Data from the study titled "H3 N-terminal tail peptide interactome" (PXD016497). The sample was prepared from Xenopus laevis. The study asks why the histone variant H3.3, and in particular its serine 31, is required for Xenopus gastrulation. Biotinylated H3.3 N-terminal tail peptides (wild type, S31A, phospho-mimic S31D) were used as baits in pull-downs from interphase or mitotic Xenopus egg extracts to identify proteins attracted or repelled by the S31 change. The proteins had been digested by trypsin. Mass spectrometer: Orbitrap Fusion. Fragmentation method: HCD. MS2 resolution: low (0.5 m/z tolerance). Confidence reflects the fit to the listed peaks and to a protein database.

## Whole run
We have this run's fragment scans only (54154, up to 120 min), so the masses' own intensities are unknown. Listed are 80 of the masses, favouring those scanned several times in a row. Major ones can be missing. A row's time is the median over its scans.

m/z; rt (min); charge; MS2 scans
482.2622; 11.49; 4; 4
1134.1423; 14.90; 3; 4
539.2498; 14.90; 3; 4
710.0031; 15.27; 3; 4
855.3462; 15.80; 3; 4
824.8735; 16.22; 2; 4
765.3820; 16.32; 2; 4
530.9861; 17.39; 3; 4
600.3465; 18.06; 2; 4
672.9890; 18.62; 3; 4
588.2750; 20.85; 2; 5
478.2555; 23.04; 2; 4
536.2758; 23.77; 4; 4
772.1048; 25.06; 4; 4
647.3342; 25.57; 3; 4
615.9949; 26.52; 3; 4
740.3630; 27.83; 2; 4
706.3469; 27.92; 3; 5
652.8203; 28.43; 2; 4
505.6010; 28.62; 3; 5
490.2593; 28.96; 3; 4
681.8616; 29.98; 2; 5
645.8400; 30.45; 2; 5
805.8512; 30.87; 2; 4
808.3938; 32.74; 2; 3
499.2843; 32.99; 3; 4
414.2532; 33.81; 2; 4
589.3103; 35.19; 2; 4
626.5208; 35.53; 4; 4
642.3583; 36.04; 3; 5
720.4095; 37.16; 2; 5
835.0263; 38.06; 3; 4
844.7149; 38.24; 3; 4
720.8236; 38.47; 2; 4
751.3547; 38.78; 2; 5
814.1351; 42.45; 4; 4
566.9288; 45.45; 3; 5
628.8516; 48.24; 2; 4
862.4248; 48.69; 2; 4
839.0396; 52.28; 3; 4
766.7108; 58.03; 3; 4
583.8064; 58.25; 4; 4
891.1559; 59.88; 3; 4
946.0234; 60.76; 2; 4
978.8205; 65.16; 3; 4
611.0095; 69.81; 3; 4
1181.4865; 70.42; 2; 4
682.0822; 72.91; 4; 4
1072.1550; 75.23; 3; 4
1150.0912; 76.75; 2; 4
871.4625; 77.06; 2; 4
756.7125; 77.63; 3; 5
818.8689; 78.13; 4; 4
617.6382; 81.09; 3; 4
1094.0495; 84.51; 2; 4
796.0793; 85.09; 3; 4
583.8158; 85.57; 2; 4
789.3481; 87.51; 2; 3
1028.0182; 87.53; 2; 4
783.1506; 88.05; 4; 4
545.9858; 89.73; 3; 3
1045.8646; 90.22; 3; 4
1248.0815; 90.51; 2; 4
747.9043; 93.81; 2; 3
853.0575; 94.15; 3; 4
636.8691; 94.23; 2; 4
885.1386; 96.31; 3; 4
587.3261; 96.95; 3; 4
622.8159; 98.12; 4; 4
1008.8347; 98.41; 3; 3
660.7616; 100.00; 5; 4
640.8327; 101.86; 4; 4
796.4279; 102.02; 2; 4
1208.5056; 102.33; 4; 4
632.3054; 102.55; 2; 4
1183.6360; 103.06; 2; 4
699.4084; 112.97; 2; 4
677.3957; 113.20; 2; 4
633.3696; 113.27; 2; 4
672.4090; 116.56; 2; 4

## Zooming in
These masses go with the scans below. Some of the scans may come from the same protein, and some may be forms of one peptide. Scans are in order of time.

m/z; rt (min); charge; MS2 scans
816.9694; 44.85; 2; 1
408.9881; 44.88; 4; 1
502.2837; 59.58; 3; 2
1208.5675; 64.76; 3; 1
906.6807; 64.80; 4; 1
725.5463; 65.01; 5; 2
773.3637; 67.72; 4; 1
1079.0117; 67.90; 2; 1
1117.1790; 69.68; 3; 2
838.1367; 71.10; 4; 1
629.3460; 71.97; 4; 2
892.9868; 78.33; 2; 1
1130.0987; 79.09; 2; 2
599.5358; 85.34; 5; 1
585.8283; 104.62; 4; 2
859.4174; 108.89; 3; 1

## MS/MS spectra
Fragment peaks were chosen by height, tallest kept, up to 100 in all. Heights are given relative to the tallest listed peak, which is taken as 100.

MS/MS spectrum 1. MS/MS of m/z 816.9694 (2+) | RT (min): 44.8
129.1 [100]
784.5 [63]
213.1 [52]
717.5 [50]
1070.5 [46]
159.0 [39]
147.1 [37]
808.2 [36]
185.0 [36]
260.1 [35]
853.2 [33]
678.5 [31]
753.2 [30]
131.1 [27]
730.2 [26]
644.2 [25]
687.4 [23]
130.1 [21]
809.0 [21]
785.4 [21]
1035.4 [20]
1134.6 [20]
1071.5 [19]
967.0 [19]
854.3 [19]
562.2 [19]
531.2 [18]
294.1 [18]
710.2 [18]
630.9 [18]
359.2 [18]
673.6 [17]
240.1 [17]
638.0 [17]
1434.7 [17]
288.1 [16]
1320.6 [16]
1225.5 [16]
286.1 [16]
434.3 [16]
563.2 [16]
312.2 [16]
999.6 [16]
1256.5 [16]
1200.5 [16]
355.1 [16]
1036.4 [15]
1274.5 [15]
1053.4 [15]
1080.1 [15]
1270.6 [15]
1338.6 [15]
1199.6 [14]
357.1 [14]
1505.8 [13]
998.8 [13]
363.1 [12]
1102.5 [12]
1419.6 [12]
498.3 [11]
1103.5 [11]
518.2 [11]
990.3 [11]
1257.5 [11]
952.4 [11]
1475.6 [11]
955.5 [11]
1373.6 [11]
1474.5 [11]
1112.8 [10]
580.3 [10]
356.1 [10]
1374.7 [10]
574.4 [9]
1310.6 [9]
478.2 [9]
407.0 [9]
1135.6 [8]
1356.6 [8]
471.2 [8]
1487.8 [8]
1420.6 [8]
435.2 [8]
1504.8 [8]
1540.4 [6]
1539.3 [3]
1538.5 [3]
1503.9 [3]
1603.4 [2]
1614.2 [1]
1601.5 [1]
Hits:
  KAYAEANKILGDVIK [almost certain, 99%]
Source protein: Pyruvate carboxylase (LOC108715122, A0A1L8GCZ4)
Assignments:
129.1: y1-H2O
717.5: y13(2+)
1070.5: y10
147.1: y1
808.2: precursor-H2O(2+)
260.1: y2
753.2: y14(2+)
730.2: b7-H2O
644.2: y6
687.4: b13(2+)
1071.5: y10 isotope
531.2: y5
359.2: y3
434.3: b4
999.6: y9
1256.5: b12-H2O
1274.5: b12
1270.6: y12
1199.6: y11
363.1: b3
1102.5: b10
1373.6: b13
1374.7: b13 isotope
1356.6: b13-NH3
1487.8: y14-NH3
1504.8: y14

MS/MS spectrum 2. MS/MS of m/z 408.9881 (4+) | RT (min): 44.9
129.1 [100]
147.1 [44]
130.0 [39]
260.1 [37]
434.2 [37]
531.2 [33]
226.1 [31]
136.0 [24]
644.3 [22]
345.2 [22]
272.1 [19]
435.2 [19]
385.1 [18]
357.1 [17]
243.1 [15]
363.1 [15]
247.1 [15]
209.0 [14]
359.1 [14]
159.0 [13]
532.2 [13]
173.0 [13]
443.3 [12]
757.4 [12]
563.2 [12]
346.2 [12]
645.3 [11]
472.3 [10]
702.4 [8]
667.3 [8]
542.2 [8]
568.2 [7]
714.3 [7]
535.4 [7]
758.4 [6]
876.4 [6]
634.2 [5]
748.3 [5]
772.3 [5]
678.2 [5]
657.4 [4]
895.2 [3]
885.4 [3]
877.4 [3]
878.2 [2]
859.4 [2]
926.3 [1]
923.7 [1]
Same neutral mass as scan 1, at another charge and at about the same time. Shared peaks include that scan's b3, b4, y1, y2, y3, y5 and y6.
Hits:
  KAYAEANKILGDVIK [almost certain, 99%]
Source protein: Pyruvate carboxylase (LOC108715122, A0A1L8GCZ4)
Assignments:
129.1: y1-H2O
147.1: y1
260.1: y2
434.2: b4
531.2: y5
136.0: Imm-Y
644.3: y6
345.2: b3-H2O
243.1: y2-NH3
363.1: b3
359.1: y3
532.2: y5 isotope
443.3: y8(2+)
757.4: y7
563.2: b5
645.3: y6 isotope
758.4: y7 isotope
876.4: b8
634.2: b6
748.3: b7
678.2: b13-H2O(2+)
885.4: y8
877.4: b8 isotope
859.4: b8-NH3

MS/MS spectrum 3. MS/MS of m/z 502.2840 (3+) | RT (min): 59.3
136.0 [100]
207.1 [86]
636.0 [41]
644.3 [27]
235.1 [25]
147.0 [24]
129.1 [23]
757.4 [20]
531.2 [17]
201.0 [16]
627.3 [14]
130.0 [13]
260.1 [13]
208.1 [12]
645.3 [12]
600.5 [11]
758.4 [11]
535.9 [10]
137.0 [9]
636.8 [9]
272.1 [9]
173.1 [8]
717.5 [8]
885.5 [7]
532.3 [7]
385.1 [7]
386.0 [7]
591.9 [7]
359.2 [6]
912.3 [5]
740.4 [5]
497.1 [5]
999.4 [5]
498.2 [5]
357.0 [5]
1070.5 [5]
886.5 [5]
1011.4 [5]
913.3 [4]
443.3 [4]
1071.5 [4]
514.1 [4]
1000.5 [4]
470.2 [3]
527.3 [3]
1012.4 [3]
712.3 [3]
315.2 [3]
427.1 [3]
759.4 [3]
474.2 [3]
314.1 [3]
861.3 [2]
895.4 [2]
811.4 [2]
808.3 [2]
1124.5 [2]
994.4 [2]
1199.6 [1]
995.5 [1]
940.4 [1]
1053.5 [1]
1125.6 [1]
Against scan 2, this peptide measures about 128.09 Da lighter. The peaks in common include scan 2's y1, y2, y3, y5, y6, y7, y8 and y8(2+). Shifted by that mass: that scan's b3 to 235.1 (b2 here).
Hits:
  AYAEANKILGDVIK [almost certain, 99%]
Source protein: Pyruvate carboxylase (LOC108715122, A0A1L8GCZ4)
Assignments:
136.0: Imm-Y
207.1: a2
636.0: y12(2+)
644.3: y6
235.1: b2
147.0: y1
129.1: y1-H2O
757.4: y7
531.2: y5
260.1: y2
645.3: y6 isotope
600.5: y11(2+)
758.4: y7 isotope
535.9: y10(2+)
717.5: y13(2+)
885.5: y8
532.3: y5 isotope
359.2: y3
740.4: y7-NH3
999.4: y9
1070.5: y10
886.5: y8 isotope
443.3: y8(2+)
1071.5: y10 isotope
514.1: y5-NH3
1000.5: y9 isotope
474.2: y4
861.3: b8
1199.6: y11

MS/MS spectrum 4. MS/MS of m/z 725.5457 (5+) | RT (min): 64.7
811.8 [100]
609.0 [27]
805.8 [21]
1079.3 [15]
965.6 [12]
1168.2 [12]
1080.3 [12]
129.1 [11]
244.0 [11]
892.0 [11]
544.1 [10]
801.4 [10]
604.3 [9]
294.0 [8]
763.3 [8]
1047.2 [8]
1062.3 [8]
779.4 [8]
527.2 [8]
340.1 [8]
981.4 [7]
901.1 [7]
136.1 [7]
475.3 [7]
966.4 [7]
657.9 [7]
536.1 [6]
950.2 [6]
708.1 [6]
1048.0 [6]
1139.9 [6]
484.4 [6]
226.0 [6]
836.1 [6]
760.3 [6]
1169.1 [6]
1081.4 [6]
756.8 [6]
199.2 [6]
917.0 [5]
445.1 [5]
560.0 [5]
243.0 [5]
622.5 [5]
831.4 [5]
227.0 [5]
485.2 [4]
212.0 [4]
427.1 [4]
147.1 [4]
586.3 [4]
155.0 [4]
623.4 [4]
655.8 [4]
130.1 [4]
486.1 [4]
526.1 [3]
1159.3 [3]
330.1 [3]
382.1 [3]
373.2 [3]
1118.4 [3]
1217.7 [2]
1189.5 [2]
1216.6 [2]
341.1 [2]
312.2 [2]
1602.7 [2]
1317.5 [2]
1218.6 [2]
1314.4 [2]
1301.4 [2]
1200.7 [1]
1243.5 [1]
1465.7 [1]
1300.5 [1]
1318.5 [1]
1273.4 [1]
Hits:
  SGNADVYENEIPGGQYTNLHFQAHSMGLGNKFK [almost certain, 99%]
Source protein: Pyruvate carboxylase (LOC108715122, A0A1L8GCZ4)
Assignments:
811.8: y22(3+)
1079.3: b10
965.6: y17(2+)
1168.2: y21(2+)
129.1: y1-H2O
892.0: y24(3+)
544.1: b6
801.4: y14(2+)
604.3: y16-H2O(3+)
294.0: y2
763.3: y7
1047.2: y18(2+)
1062.3: b10-NH3
527.2: b6-NH3
981.4: y9
136.1: Imm-Y
536.1: y4
950.2: b9
836.1: b8
445.1: b5
427.1: b5-H2O
147.1: y1
526.1: b6-H2O
330.1: b4
382.1: y7(2+)
1118.4: y10
1189.5: y11
1216.6: y22(2+)
1317.5: y12
1318.5: y12 isotope

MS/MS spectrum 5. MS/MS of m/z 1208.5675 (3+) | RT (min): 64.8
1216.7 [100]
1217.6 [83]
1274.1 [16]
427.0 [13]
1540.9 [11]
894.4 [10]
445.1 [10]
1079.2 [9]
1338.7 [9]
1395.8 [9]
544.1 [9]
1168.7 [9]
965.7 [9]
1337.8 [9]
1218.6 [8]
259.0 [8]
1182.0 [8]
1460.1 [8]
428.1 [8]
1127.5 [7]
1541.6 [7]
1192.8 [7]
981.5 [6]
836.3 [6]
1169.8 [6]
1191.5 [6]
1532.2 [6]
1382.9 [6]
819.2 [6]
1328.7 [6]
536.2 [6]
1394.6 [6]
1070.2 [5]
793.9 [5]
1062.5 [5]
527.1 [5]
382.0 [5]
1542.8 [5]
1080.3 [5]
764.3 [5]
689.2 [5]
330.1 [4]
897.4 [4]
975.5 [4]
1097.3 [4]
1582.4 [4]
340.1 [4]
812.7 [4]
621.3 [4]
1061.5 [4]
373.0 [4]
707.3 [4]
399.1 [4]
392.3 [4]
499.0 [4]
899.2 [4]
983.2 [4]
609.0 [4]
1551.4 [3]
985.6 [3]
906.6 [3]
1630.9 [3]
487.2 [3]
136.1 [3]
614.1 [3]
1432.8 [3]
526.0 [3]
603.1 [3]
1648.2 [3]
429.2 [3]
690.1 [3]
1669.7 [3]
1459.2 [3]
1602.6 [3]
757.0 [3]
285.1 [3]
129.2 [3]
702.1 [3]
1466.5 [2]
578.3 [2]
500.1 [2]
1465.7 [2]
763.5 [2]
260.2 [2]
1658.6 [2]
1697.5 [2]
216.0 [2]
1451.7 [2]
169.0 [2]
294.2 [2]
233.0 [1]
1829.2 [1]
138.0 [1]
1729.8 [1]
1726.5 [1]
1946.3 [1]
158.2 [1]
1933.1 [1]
Same neutral mass as scan 4, at another charge and at about the same time. The peaks in common include scan 4's b8, b10, y2, y4, y7, y9, y17(2+) and y22(2+).
Hits:
  SGNADVYENEIPGGQYTNLHFQAHSMGLGNKFK [almost certain, 99%]
Source protein: Pyruvate carboxylase (LOC108715122, A0A1L8GCZ4)
Assignments:
1216.7: y22(2+)
427.0: b5-H2O
1540.9: y27(2+)
894.4: y8
445.1: b5
1079.2: b10
544.1: b6
965.7: y17(2+)
1337.8: y24(2+)
259.0: b3
981.5: y9
836.3: b8
819.2: b8-NH3
536.2: y4
1394.6: y25(2+)
527.1: b6-NH3
1080.3: b10 isotope
330.1: b4
707.3: b7
136.1: Imm-Y
1459.2: y26(2+)
763.5: y7
294.2: y2

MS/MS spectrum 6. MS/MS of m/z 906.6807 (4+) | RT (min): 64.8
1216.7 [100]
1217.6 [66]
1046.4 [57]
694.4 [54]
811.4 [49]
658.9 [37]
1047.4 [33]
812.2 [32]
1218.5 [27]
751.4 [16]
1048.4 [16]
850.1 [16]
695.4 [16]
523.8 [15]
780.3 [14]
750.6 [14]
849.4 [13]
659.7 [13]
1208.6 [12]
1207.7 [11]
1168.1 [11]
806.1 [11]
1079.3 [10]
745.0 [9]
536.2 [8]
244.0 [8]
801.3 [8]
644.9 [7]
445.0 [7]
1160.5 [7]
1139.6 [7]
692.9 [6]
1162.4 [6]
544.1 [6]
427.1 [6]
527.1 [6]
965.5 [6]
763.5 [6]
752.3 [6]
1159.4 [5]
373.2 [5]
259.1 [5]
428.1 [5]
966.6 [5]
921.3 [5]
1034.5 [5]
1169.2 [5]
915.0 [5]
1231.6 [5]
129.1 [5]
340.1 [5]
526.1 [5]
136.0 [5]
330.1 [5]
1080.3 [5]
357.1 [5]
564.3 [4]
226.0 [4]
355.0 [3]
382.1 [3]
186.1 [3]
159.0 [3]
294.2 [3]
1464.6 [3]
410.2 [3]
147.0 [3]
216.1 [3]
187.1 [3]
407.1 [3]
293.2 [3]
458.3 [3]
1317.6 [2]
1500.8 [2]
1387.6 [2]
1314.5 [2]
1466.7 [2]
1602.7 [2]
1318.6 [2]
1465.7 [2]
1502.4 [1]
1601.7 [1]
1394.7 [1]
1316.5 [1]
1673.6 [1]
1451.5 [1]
Same neutral mass as scan 4, in a different charge state and at about the same time. Recurring here: that scan's y2, y4, y7, y12, y17(2+), y21(2+), y22(2+) and y22(3+).
Hits:
  SGNADVYENEIPGGQYTNLHFQAHSMGLGNKFK [almost certain, 99%]
Source protein: Pyruvate carboxylase (LOC108715122, A0A1L8GCZ4)
Assignments:
1216.7: y22(2+)
811.4: y22(3+)
849.4: y23(3+)
1207.7: y22-H2O(2+)
1168.1: y21(2+)
1079.3: b10
536.2: y4
445.0: b5
1139.6: y20(2+)
544.1: b6
427.1: b5-H2O
527.1: b6-NH3
965.5: y17(2+)
763.5: y7
259.1: b3
915.0: y16(2+)
129.1: y1-H2O
136.0: Imm-Y
330.1: b4
1080.3: b10 isotope
294.2: y2
1464.6: y13
147.0: y1
1317.6: y12
1318.6: y12 isotope
1465.7: y13 isotope

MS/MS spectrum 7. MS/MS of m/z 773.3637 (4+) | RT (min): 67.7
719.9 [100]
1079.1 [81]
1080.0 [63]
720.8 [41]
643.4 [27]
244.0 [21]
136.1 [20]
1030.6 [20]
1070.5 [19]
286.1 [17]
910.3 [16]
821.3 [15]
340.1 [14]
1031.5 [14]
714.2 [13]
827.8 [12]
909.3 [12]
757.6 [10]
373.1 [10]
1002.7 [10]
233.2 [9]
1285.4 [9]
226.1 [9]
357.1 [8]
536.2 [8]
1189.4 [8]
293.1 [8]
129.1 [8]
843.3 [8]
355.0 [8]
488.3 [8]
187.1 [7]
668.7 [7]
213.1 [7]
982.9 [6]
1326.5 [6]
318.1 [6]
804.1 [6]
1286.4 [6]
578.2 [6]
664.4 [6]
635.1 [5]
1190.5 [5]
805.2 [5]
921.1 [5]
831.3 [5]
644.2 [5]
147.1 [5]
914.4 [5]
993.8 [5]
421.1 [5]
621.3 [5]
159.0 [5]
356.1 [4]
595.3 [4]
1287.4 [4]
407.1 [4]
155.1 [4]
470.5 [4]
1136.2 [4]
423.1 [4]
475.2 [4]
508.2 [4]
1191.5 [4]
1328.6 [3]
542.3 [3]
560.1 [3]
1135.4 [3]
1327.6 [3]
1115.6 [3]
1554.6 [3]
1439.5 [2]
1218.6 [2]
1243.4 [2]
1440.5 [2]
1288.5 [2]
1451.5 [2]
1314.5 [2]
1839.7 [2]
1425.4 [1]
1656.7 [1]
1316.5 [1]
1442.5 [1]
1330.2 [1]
Hits:
  ADVYENEIPGGQYTNLHFQAHSMGLGNK [almost certain, 99%]
Source protein: Pyruvate carboxylase (LOC108715122, A0A1L8GCZ4)
Assignments:
719.9: y20(3+)
1079.1: y20(2+)
244.0: y2-NH3
136.1: Imm-Y
1030.6: y19(2+)
286.1: b3
821.3: b7
827.8: y15(2+)
909.3: y16(2+)
757.6: y21(3+)
1189.4: y11
129.1: y1-H2O
843.3: y8
488.3: y5
187.1: b2
1326.5: y12
318.1: y3
578.2: b5
1190.5: y11 isotope
147.1: y1
914.4: y9
159.0: a2
595.3: y11(2+)
1135.4: y21(2+)
1327.6: y12 isotope
1115.6: b20-H2O(2+)

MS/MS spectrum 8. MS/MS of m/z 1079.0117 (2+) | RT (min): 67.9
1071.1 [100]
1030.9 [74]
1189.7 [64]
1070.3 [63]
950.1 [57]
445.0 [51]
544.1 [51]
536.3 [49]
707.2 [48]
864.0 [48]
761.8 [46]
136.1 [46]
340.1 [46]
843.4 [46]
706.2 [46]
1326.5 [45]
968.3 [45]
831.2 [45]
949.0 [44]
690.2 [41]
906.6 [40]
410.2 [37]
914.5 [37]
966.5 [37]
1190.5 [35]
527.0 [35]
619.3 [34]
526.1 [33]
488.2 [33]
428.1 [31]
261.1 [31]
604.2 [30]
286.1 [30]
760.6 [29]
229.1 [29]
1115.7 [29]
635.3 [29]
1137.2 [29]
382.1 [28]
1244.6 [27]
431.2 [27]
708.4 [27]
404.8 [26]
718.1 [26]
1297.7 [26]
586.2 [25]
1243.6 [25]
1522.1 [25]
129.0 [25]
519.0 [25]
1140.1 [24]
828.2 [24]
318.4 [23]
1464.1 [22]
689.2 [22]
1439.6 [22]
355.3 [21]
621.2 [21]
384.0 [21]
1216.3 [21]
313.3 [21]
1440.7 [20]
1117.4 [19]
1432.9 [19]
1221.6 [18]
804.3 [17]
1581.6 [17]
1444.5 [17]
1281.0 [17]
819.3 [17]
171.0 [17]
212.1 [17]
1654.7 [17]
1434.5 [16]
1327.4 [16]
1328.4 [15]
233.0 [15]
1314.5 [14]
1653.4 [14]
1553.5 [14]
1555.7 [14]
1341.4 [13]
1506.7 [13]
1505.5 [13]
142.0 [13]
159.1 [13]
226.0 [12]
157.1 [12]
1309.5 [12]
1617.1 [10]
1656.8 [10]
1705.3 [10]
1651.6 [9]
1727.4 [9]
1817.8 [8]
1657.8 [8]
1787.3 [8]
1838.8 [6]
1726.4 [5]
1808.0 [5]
Relative to scan 7, this peptide measures about 933.42 Da lighter. Recurring here: that scan's y5, y8, y9, y11, y12, y15(2+) and y19(2+).
Hits:
  PGGQYTNLHFQAHSMGLGNK [highly likely, 90%]
Source protein: Pyruvate carboxylase (LOC108715122, A0A1L8GCZ4)
Assignments:
1030.9: y19(2+)
1189.7: y11
1070.3: precursor-H2O(2+)
864.0: b16(2+)
136.1: Imm-Y
340.1: b4
843.4: y8
706.2: y7
1326.5: y12
968.3: b9
831.2: b8
949.0: b18(2+)
914.5: y9
1190.5: y11 isotope
619.3: y6
488.2: y5
261.1: y2
604.2: b6
431.2: y4
718.1: b7
1297.7: b12-NH3
586.2: b6-H2O
1243.6: b11
129.0: y1-H2O
828.2: y15(2+)
689.2: y7-NH3
1439.6: y13
1440.7: y13 isotope
212.1: b3
1654.7: y15
1434.5: b13-NH3
1327.4: y12 isotope
1314.5: b12
1553.5: y14
1309.5: y12-NH3
1651.6: b15-H2O
1817.8: y16
1726.4: b16

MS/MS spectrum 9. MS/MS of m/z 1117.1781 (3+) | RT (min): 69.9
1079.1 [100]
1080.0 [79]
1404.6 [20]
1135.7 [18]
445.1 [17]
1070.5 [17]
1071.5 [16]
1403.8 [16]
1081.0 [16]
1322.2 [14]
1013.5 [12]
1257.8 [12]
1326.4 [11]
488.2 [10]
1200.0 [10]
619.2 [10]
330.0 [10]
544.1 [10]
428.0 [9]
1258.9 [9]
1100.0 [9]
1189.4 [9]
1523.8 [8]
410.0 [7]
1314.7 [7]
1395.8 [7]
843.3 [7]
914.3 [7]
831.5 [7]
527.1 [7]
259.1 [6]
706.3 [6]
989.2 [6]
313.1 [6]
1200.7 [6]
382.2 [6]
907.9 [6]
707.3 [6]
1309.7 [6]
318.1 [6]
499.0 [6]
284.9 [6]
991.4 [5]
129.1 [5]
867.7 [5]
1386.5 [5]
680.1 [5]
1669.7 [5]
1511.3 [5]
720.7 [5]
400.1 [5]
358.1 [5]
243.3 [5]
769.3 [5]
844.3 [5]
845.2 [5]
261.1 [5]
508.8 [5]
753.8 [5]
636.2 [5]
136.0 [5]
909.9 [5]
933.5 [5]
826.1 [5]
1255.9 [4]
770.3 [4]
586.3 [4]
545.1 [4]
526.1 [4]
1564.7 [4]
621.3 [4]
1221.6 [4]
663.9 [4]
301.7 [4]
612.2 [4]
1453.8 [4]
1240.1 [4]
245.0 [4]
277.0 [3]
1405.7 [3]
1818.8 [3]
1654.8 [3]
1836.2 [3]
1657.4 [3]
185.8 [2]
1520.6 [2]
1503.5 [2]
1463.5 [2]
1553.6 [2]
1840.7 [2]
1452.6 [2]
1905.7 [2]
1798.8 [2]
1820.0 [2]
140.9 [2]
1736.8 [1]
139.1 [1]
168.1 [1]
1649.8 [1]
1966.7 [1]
Relative to scan 7, the neutral mass is about 259.09 Da heavier. Shared peaks include that scan's y3, y5, y8, y9, y11, y12, y20(2+) and y21(2+).
Hits:
  SGNADVYEN[+0.9840]EIPGGQYTNLHFQAHSMGLGNK [almost certain, 98%]
Source protein: Pyruvate carboxylase (LOC108715122, A0A1L8GCZ4)
Assignments:
1079.1: y20(2+)
1404.6: b14
1135.7: y21(2+)
445.1: b5
1403.8: y25(2+)
1322.2: y24(2+)
1257.8: y23(2+)
1326.4: y12
488.2: y5
1200.0: y22(2+)
619.2: y6
330.0: b4
544.1: b6
428.0: b5-NH3
1189.4: y11
843.3: y8
914.3: y9
527.1: b6-NH3
259.1: b3
706.3: y7
313.1: b4-NH3
318.1: y3
1386.5: b14-H2O
844.3: y8 isotope
261.1: y2
136.0: Imm-Y
545.1: b6 isotope
526.1: b6-H2O
663.9: y12(2+)
1405.7: b14 isotope
1654.8: y15
1553.6: y14

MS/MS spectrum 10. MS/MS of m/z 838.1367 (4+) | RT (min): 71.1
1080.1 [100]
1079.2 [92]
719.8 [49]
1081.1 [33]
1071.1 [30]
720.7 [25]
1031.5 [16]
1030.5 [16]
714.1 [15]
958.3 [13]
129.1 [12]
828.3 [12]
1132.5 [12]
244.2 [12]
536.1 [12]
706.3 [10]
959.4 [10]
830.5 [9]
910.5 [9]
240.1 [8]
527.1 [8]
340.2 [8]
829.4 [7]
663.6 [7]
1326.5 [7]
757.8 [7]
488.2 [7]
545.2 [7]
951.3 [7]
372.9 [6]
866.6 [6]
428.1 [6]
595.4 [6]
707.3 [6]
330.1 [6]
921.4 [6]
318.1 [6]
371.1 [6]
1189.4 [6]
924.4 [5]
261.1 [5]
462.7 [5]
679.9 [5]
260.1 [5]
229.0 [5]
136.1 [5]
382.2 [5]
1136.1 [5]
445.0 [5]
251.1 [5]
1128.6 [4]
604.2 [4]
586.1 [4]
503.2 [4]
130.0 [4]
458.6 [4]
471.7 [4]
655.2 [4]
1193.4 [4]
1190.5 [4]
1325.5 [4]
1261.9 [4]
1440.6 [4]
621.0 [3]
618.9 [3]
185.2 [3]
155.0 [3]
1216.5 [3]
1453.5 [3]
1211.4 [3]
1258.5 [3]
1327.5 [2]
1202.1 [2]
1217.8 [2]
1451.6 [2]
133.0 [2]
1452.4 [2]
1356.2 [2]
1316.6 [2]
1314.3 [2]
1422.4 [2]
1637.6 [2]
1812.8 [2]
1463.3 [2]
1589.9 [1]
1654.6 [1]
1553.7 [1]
The same neutral mass as scan 9, in a different charge state. A modification may sit on another residue here, which would move the fragments between the two sites. Recurring here: scan 9's y3, y5, y7, y11, y12, y14, y15 and y20(2+).
Hits:
  SGN[+0.9840]ADVYENEIPGGQYTNLHFQAHSMGLGNK [about even, 55%]
  SGNADVYEN[+0.9840]EIPGGQYTNLHFQAHSMGLGNK [less likely, 35%]
Too few site-determining ions to place the modification firmly.
Source protein: Pyruvate carboxylase (LOC108715122, A0A1L8GCZ4)
Assignments, assuming the first:
1080.1: b10
1079.2: y20(2+)
719.8: y20(3+)
1030.5: y19(2+) or b29(3+)
714.1: y20-NH3(3+) or y20-H2O(3+)
129.1: y1-H2O
828.3: y15(2+)
244.2: y2-NH3
706.3: y7
527.1: b6-H2O
1326.5: y12
488.2: y5
545.2: b6
951.3: b9
428.1: b5-H2O
595.4: y11(2+)
707.3: y7 isotope
318.1: y3
1189.4: y11
261.1: y2
260.1: b3
136.1: Imm-Y
1193.4: b11
1190.5: y11 isotope
1327.5: y12 isotope
1654.6: y15
1553.7: y14

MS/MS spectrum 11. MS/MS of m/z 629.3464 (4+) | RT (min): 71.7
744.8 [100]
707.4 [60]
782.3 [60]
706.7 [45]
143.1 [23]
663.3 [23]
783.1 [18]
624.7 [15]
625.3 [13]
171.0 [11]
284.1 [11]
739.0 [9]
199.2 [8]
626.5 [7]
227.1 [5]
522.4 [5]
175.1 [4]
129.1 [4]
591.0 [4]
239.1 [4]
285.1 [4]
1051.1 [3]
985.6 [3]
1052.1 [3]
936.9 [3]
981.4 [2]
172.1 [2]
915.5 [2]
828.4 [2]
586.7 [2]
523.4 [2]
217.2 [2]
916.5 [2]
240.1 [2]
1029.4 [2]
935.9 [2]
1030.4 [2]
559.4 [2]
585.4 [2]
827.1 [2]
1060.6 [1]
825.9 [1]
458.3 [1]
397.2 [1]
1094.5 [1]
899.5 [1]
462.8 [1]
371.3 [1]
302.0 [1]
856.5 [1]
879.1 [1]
Hits:
  GLLLMDTTFRDAHQSLLATRVR [almost certain, 99%]
Source protein: Pyruvate carboxylase (LOC108715122, A0A1L8GCZ4)
Assignments:
744.8: y19(3+)
782.3: y20(3+)
706.7: y18(3+)
143.1: a2
663.3: y17(3+)
171.0: b2
284.1: b3
199.2: b4(2+)
522.4: y9(2+)
175.1: y1
936.9: y16(2+)
915.5: y8

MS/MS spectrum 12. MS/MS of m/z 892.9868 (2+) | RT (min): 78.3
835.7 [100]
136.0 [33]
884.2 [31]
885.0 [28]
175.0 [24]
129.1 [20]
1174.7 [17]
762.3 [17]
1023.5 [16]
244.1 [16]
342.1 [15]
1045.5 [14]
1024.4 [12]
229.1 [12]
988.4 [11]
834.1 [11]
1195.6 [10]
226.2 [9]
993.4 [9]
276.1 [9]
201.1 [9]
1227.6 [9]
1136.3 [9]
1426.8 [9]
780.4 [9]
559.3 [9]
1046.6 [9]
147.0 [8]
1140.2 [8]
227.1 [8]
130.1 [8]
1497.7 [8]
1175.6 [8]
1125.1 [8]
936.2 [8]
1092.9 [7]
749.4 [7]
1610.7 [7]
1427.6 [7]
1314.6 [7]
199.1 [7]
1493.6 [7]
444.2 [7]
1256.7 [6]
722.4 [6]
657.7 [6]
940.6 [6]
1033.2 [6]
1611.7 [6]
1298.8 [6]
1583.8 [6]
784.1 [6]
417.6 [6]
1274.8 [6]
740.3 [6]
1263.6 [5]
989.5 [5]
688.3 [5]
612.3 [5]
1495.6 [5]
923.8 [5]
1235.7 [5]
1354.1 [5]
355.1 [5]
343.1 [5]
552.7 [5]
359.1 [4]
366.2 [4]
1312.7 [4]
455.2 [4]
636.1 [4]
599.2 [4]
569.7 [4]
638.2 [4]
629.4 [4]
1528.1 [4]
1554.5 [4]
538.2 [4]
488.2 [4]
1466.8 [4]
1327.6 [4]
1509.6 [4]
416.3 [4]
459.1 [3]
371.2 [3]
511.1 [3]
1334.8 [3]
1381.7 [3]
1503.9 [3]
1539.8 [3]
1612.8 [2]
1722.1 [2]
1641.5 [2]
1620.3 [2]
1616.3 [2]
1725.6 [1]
Hits:
  DILLREGPEGFAQAIR [almost certain, 99%]
Source protein: Pyruvate carboxylase (LOC108715122, A0A1L8GCZ4)
Assignments:
835.7: y15(2+)
884.2: precursor-H2O(2+)
175.0: y1
1174.7: y11
762.3: y7
1023.5: b9
342.1: b3
1045.5: y10
1024.4: b9 isotope
229.1: b2
988.4: y9
201.1: a2
1227.6: b11
780.4: b7-NH3
1046.6: y10 isotope
1497.7: b14
1175.6: y11 isotope
1610.7: b15
1611.7: b15 isotope
989.5: y9 isotope
688.3: y6-NH3
359.1: y3
1312.7: y12-H2O
455.2: b4
1539.8: y14-NH3

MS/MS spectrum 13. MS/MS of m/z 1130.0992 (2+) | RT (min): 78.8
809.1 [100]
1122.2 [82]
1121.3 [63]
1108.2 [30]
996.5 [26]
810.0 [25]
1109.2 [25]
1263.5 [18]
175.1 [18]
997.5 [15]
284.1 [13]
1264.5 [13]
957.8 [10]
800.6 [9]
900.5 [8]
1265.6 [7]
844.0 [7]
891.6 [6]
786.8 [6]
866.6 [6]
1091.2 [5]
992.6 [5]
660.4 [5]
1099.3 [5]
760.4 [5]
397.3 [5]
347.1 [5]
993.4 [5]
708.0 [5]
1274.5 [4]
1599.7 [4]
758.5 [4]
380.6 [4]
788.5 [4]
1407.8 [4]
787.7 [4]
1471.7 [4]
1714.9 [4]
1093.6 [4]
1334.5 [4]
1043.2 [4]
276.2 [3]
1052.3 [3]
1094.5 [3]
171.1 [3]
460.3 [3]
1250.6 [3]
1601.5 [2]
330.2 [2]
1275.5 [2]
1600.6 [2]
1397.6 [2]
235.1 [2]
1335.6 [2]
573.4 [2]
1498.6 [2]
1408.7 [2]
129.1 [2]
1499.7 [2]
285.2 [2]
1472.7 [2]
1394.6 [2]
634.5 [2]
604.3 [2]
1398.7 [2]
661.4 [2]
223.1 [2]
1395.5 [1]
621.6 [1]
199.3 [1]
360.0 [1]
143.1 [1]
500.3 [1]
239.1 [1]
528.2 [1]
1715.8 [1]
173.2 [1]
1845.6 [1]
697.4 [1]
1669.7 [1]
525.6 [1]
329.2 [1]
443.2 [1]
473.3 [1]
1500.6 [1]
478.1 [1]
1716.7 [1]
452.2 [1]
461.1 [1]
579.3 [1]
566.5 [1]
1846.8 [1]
Relative to scan 11, this peptide measures about 255.17 Da lighter. Recurring here: that scan's b2, b3 and y1. Moved by the same mass, divided by the ion's charge: scan 11's y8 to 660.4 (y6 here), y16(2+) to 809.1 (y14(2+) here).
Hits:
  GLLLMDTTFRDAHQSLLATR [almost certain, 99%]
Source protein: Pyruvate carboxylase (LOC108715122, A0A1L8GCZ4)
Assignments:
809.1: y14(2+)
1121.3: precursor-H2O(2+)
996.5: y9
1263.5: b11
175.1: y1
997.5: y9 isotope
284.1: b3
1264.5: b11 isotope
900.5: b16(2+)
866.6: y15(2+)
992.6: b9
660.4: y6
397.3: b4
347.1: y3
708.0: y12(2+)
758.5: y13(2+)
788.5: y7
1471.7: b13
1714.9: y15-NH3
1093.6: y10-H2O
1334.5: b12
276.2: y2
171.1: b2
460.3: y4
1250.6: y11-NH3
330.2: y3-NH3
1397.6: y12-NH3
1335.6: b12 isotope
573.4: y5
1472.7: b13 isotope
1398.7: y12-NH3 isotope
661.4: y6 isotope
1715.8: y15-NH3 isotope
461.1: y4 isotope

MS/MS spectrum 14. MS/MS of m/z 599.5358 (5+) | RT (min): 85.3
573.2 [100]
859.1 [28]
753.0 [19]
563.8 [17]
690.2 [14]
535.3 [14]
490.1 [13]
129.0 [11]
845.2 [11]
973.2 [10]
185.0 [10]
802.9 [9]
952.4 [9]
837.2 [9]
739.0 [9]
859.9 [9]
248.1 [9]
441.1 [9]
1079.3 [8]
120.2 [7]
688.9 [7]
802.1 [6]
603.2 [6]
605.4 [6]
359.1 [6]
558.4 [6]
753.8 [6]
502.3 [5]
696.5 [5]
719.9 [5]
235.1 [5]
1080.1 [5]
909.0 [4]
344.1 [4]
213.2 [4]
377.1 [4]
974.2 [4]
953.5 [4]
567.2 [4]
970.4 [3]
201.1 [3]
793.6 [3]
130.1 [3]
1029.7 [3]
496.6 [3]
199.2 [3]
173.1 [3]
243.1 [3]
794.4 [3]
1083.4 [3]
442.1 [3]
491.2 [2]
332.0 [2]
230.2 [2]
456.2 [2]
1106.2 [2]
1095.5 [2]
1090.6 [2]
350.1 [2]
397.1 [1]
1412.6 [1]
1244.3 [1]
Hits:
  VLKDLPRIEGRPGATLPPMDFSILETK [almost certain, 99%]
Source protein: Pyruvate carboxylase (LOC108715122, A0A1L8GCZ4)
Assignments:
573.2: b16(3+)
859.1: b16(2+) or y16(2+)
690.2: y6
535.3: b15(3+)
490.1: y4
129.0: y1-H2O
185.0: a2
802.9: b15(2+) or y22-H2O(3+)
952.4: y8
837.2: y7
248.1: y2
1079.3: b20(2+)
603.2: y5
359.1: y3-H2O
213.2: b2
377.1: y3
953.5: y8 isotope
1083.4: y9
491.2: y4 isotope
456.2: b4

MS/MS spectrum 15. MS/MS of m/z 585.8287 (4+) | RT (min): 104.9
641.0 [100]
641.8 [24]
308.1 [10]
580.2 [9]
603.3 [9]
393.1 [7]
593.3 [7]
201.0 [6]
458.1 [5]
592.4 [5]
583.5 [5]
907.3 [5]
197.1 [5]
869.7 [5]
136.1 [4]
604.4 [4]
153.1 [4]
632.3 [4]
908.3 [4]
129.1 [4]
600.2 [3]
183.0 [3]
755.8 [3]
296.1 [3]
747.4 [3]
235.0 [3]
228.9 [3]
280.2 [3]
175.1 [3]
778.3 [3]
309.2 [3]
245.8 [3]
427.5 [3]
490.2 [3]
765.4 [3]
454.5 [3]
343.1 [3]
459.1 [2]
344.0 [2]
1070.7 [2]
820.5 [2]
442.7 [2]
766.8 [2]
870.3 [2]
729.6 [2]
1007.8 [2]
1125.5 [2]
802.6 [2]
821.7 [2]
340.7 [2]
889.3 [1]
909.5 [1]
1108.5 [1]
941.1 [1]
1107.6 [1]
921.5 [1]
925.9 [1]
Hits:
  PVVPPIPMNDPPPGFRDILLR [almost certain, 99%]
Source protein: Pyruvate carboxylase (LOC108715122, A0A1L8GCZ4)
Assignments:
641.0: y11(2+)
580.2: y15(3+)
603.3: b6
393.1: b4
592.4: y10(2+)
197.1: b2
604.4: b6 isotope
296.1: b3
175.1: y1
778.3: b15(2+)
490.2: b5

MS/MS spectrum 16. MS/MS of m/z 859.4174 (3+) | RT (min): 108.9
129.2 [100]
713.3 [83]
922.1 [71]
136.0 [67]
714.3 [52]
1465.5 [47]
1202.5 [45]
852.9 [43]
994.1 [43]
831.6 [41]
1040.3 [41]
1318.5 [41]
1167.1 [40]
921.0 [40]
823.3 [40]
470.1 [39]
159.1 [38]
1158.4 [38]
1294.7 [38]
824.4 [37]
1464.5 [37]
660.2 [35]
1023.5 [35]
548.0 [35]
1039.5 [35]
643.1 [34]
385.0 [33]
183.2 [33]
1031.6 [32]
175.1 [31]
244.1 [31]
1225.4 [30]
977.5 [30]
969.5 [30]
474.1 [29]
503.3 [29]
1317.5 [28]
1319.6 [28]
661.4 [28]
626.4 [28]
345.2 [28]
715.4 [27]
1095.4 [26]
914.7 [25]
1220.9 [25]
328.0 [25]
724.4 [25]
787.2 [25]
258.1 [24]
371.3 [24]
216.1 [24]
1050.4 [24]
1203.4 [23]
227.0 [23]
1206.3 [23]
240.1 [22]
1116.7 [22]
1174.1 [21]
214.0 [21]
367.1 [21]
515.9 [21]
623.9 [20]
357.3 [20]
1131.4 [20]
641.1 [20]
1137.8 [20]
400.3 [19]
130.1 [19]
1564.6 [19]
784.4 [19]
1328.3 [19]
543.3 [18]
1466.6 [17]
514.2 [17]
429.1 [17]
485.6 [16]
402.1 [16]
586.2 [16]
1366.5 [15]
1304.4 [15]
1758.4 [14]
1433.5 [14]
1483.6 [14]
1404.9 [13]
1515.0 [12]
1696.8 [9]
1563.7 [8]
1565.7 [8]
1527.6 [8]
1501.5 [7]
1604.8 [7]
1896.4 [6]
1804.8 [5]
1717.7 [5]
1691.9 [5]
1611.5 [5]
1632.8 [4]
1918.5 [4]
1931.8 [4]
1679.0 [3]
Hits:
  QDTGIQLEKVFDYSEYWEVAR [almost certain, 99%]
Source protein: Pyruvate carboxylase (LOC108715122, A0A1L8GCZ4)
Assignments:
136.0: Imm-Y
1202.5: y9
1167.1: y19(2+)
823.3: y6
159.1: Imm-W
1464.5: y11
660.2: y5
1039.5: y8
643.1: b6
385.0: b4-NH3
1031.6: y16(2+)
175.1: y1
244.1: b2
474.1: y4
1317.5: y10
345.2: y3
328.0: b3-NH3 or y3-NH3
258.1: b5(2+)
216.1: a2
1203.4: y9 isotope
227.0: b2-NH3
1116.7: y18(2+) or b18(2+)
402.1: b4
1563.7: y12
1691.9: y13

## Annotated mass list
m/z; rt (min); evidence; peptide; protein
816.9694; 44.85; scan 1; KAYAEANKILGDVIK; Pyruvate carboxylase (A0A1L8GCZ4)
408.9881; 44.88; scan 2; KAYAEANKILGDVIK; Pyruvate carboxylase (A0A1L8GCZ4)
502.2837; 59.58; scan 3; AYAEANKILGDVIK; Pyruvate carboxylase (A0A1L8GCZ4)
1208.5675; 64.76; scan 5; SGNADVYENEIPGGQYTNLHFQAHSMGLGNKFK; Pyruvate carboxylase (A0A1L8GCZ4)
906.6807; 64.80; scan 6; SGNADVYENEIPGGQYTNLHFQAHSMGLGNKFK; Pyruvate carboxylase (A0A1L8GCZ4)
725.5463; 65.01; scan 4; SGNADVYENEIPGGQYTNLHFQAHSMGLGNKFK; Pyruvate carboxylase (A0A1L8GCZ4)
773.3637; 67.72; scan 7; ADVYENEIPGGQYTNLHFQAHSMGLGNK; Pyruvate carboxylase (A0A1L8GCZ4)
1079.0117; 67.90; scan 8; PGGQYTNLHFQAHSMGLGNK; Pyruvate carboxylase (A0A1L8GCZ4)
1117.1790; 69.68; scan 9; SGNADVYEN[+0.9840]EIPGGQYTNLHFQAHSMGLGNK; Pyruvate carboxylase (A0A1L8GCZ4)
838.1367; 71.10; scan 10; SGN[+0.9840]ADVYENEIPGGQYTNLHFQAHSMGLGNK (site uncertain); Pyruvate carboxylase (A0A1L8GCZ4)
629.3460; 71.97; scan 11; GLLLMDTTFRDAHQSLLATRVR; Pyruvate carboxylase (A0A1L8GCZ4)
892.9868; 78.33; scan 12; DILLREGPEGFAQAIR; Pyruvate carboxylase (A0A1L8GCZ4)
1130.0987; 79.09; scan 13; GLLLMDTTFRDAHQSLLATR; Pyruvate carboxylase (A0A1L8GCZ4)
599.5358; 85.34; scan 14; VLKDLPRIEGRPGATLPPMDFSILETK; Pyruvate carboxylase (A0A1L8GCZ4)
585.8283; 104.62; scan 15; PVVPPIPMNDPPPGFRDILLR; Pyruvate carboxylase (A0A1L8GCZ4)
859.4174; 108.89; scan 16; QDTGIQLEKVFDYSEYWEVAR; Pyruvate carboxylase (A0A1L8GCZ4)

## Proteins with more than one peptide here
- Scans 1, 2, 3, 4, 5, 6, 7, 8, 9, 10, 11, 12, 13, 14, 15 and 16: 12 peptides of Pyruvate carboxylase (LOC108715122, A0A1L8GCZ4). These scans cover residues 527-558, 562-583, 822-842, 856-888, 892-906 and 967-993 of its 1177 residues.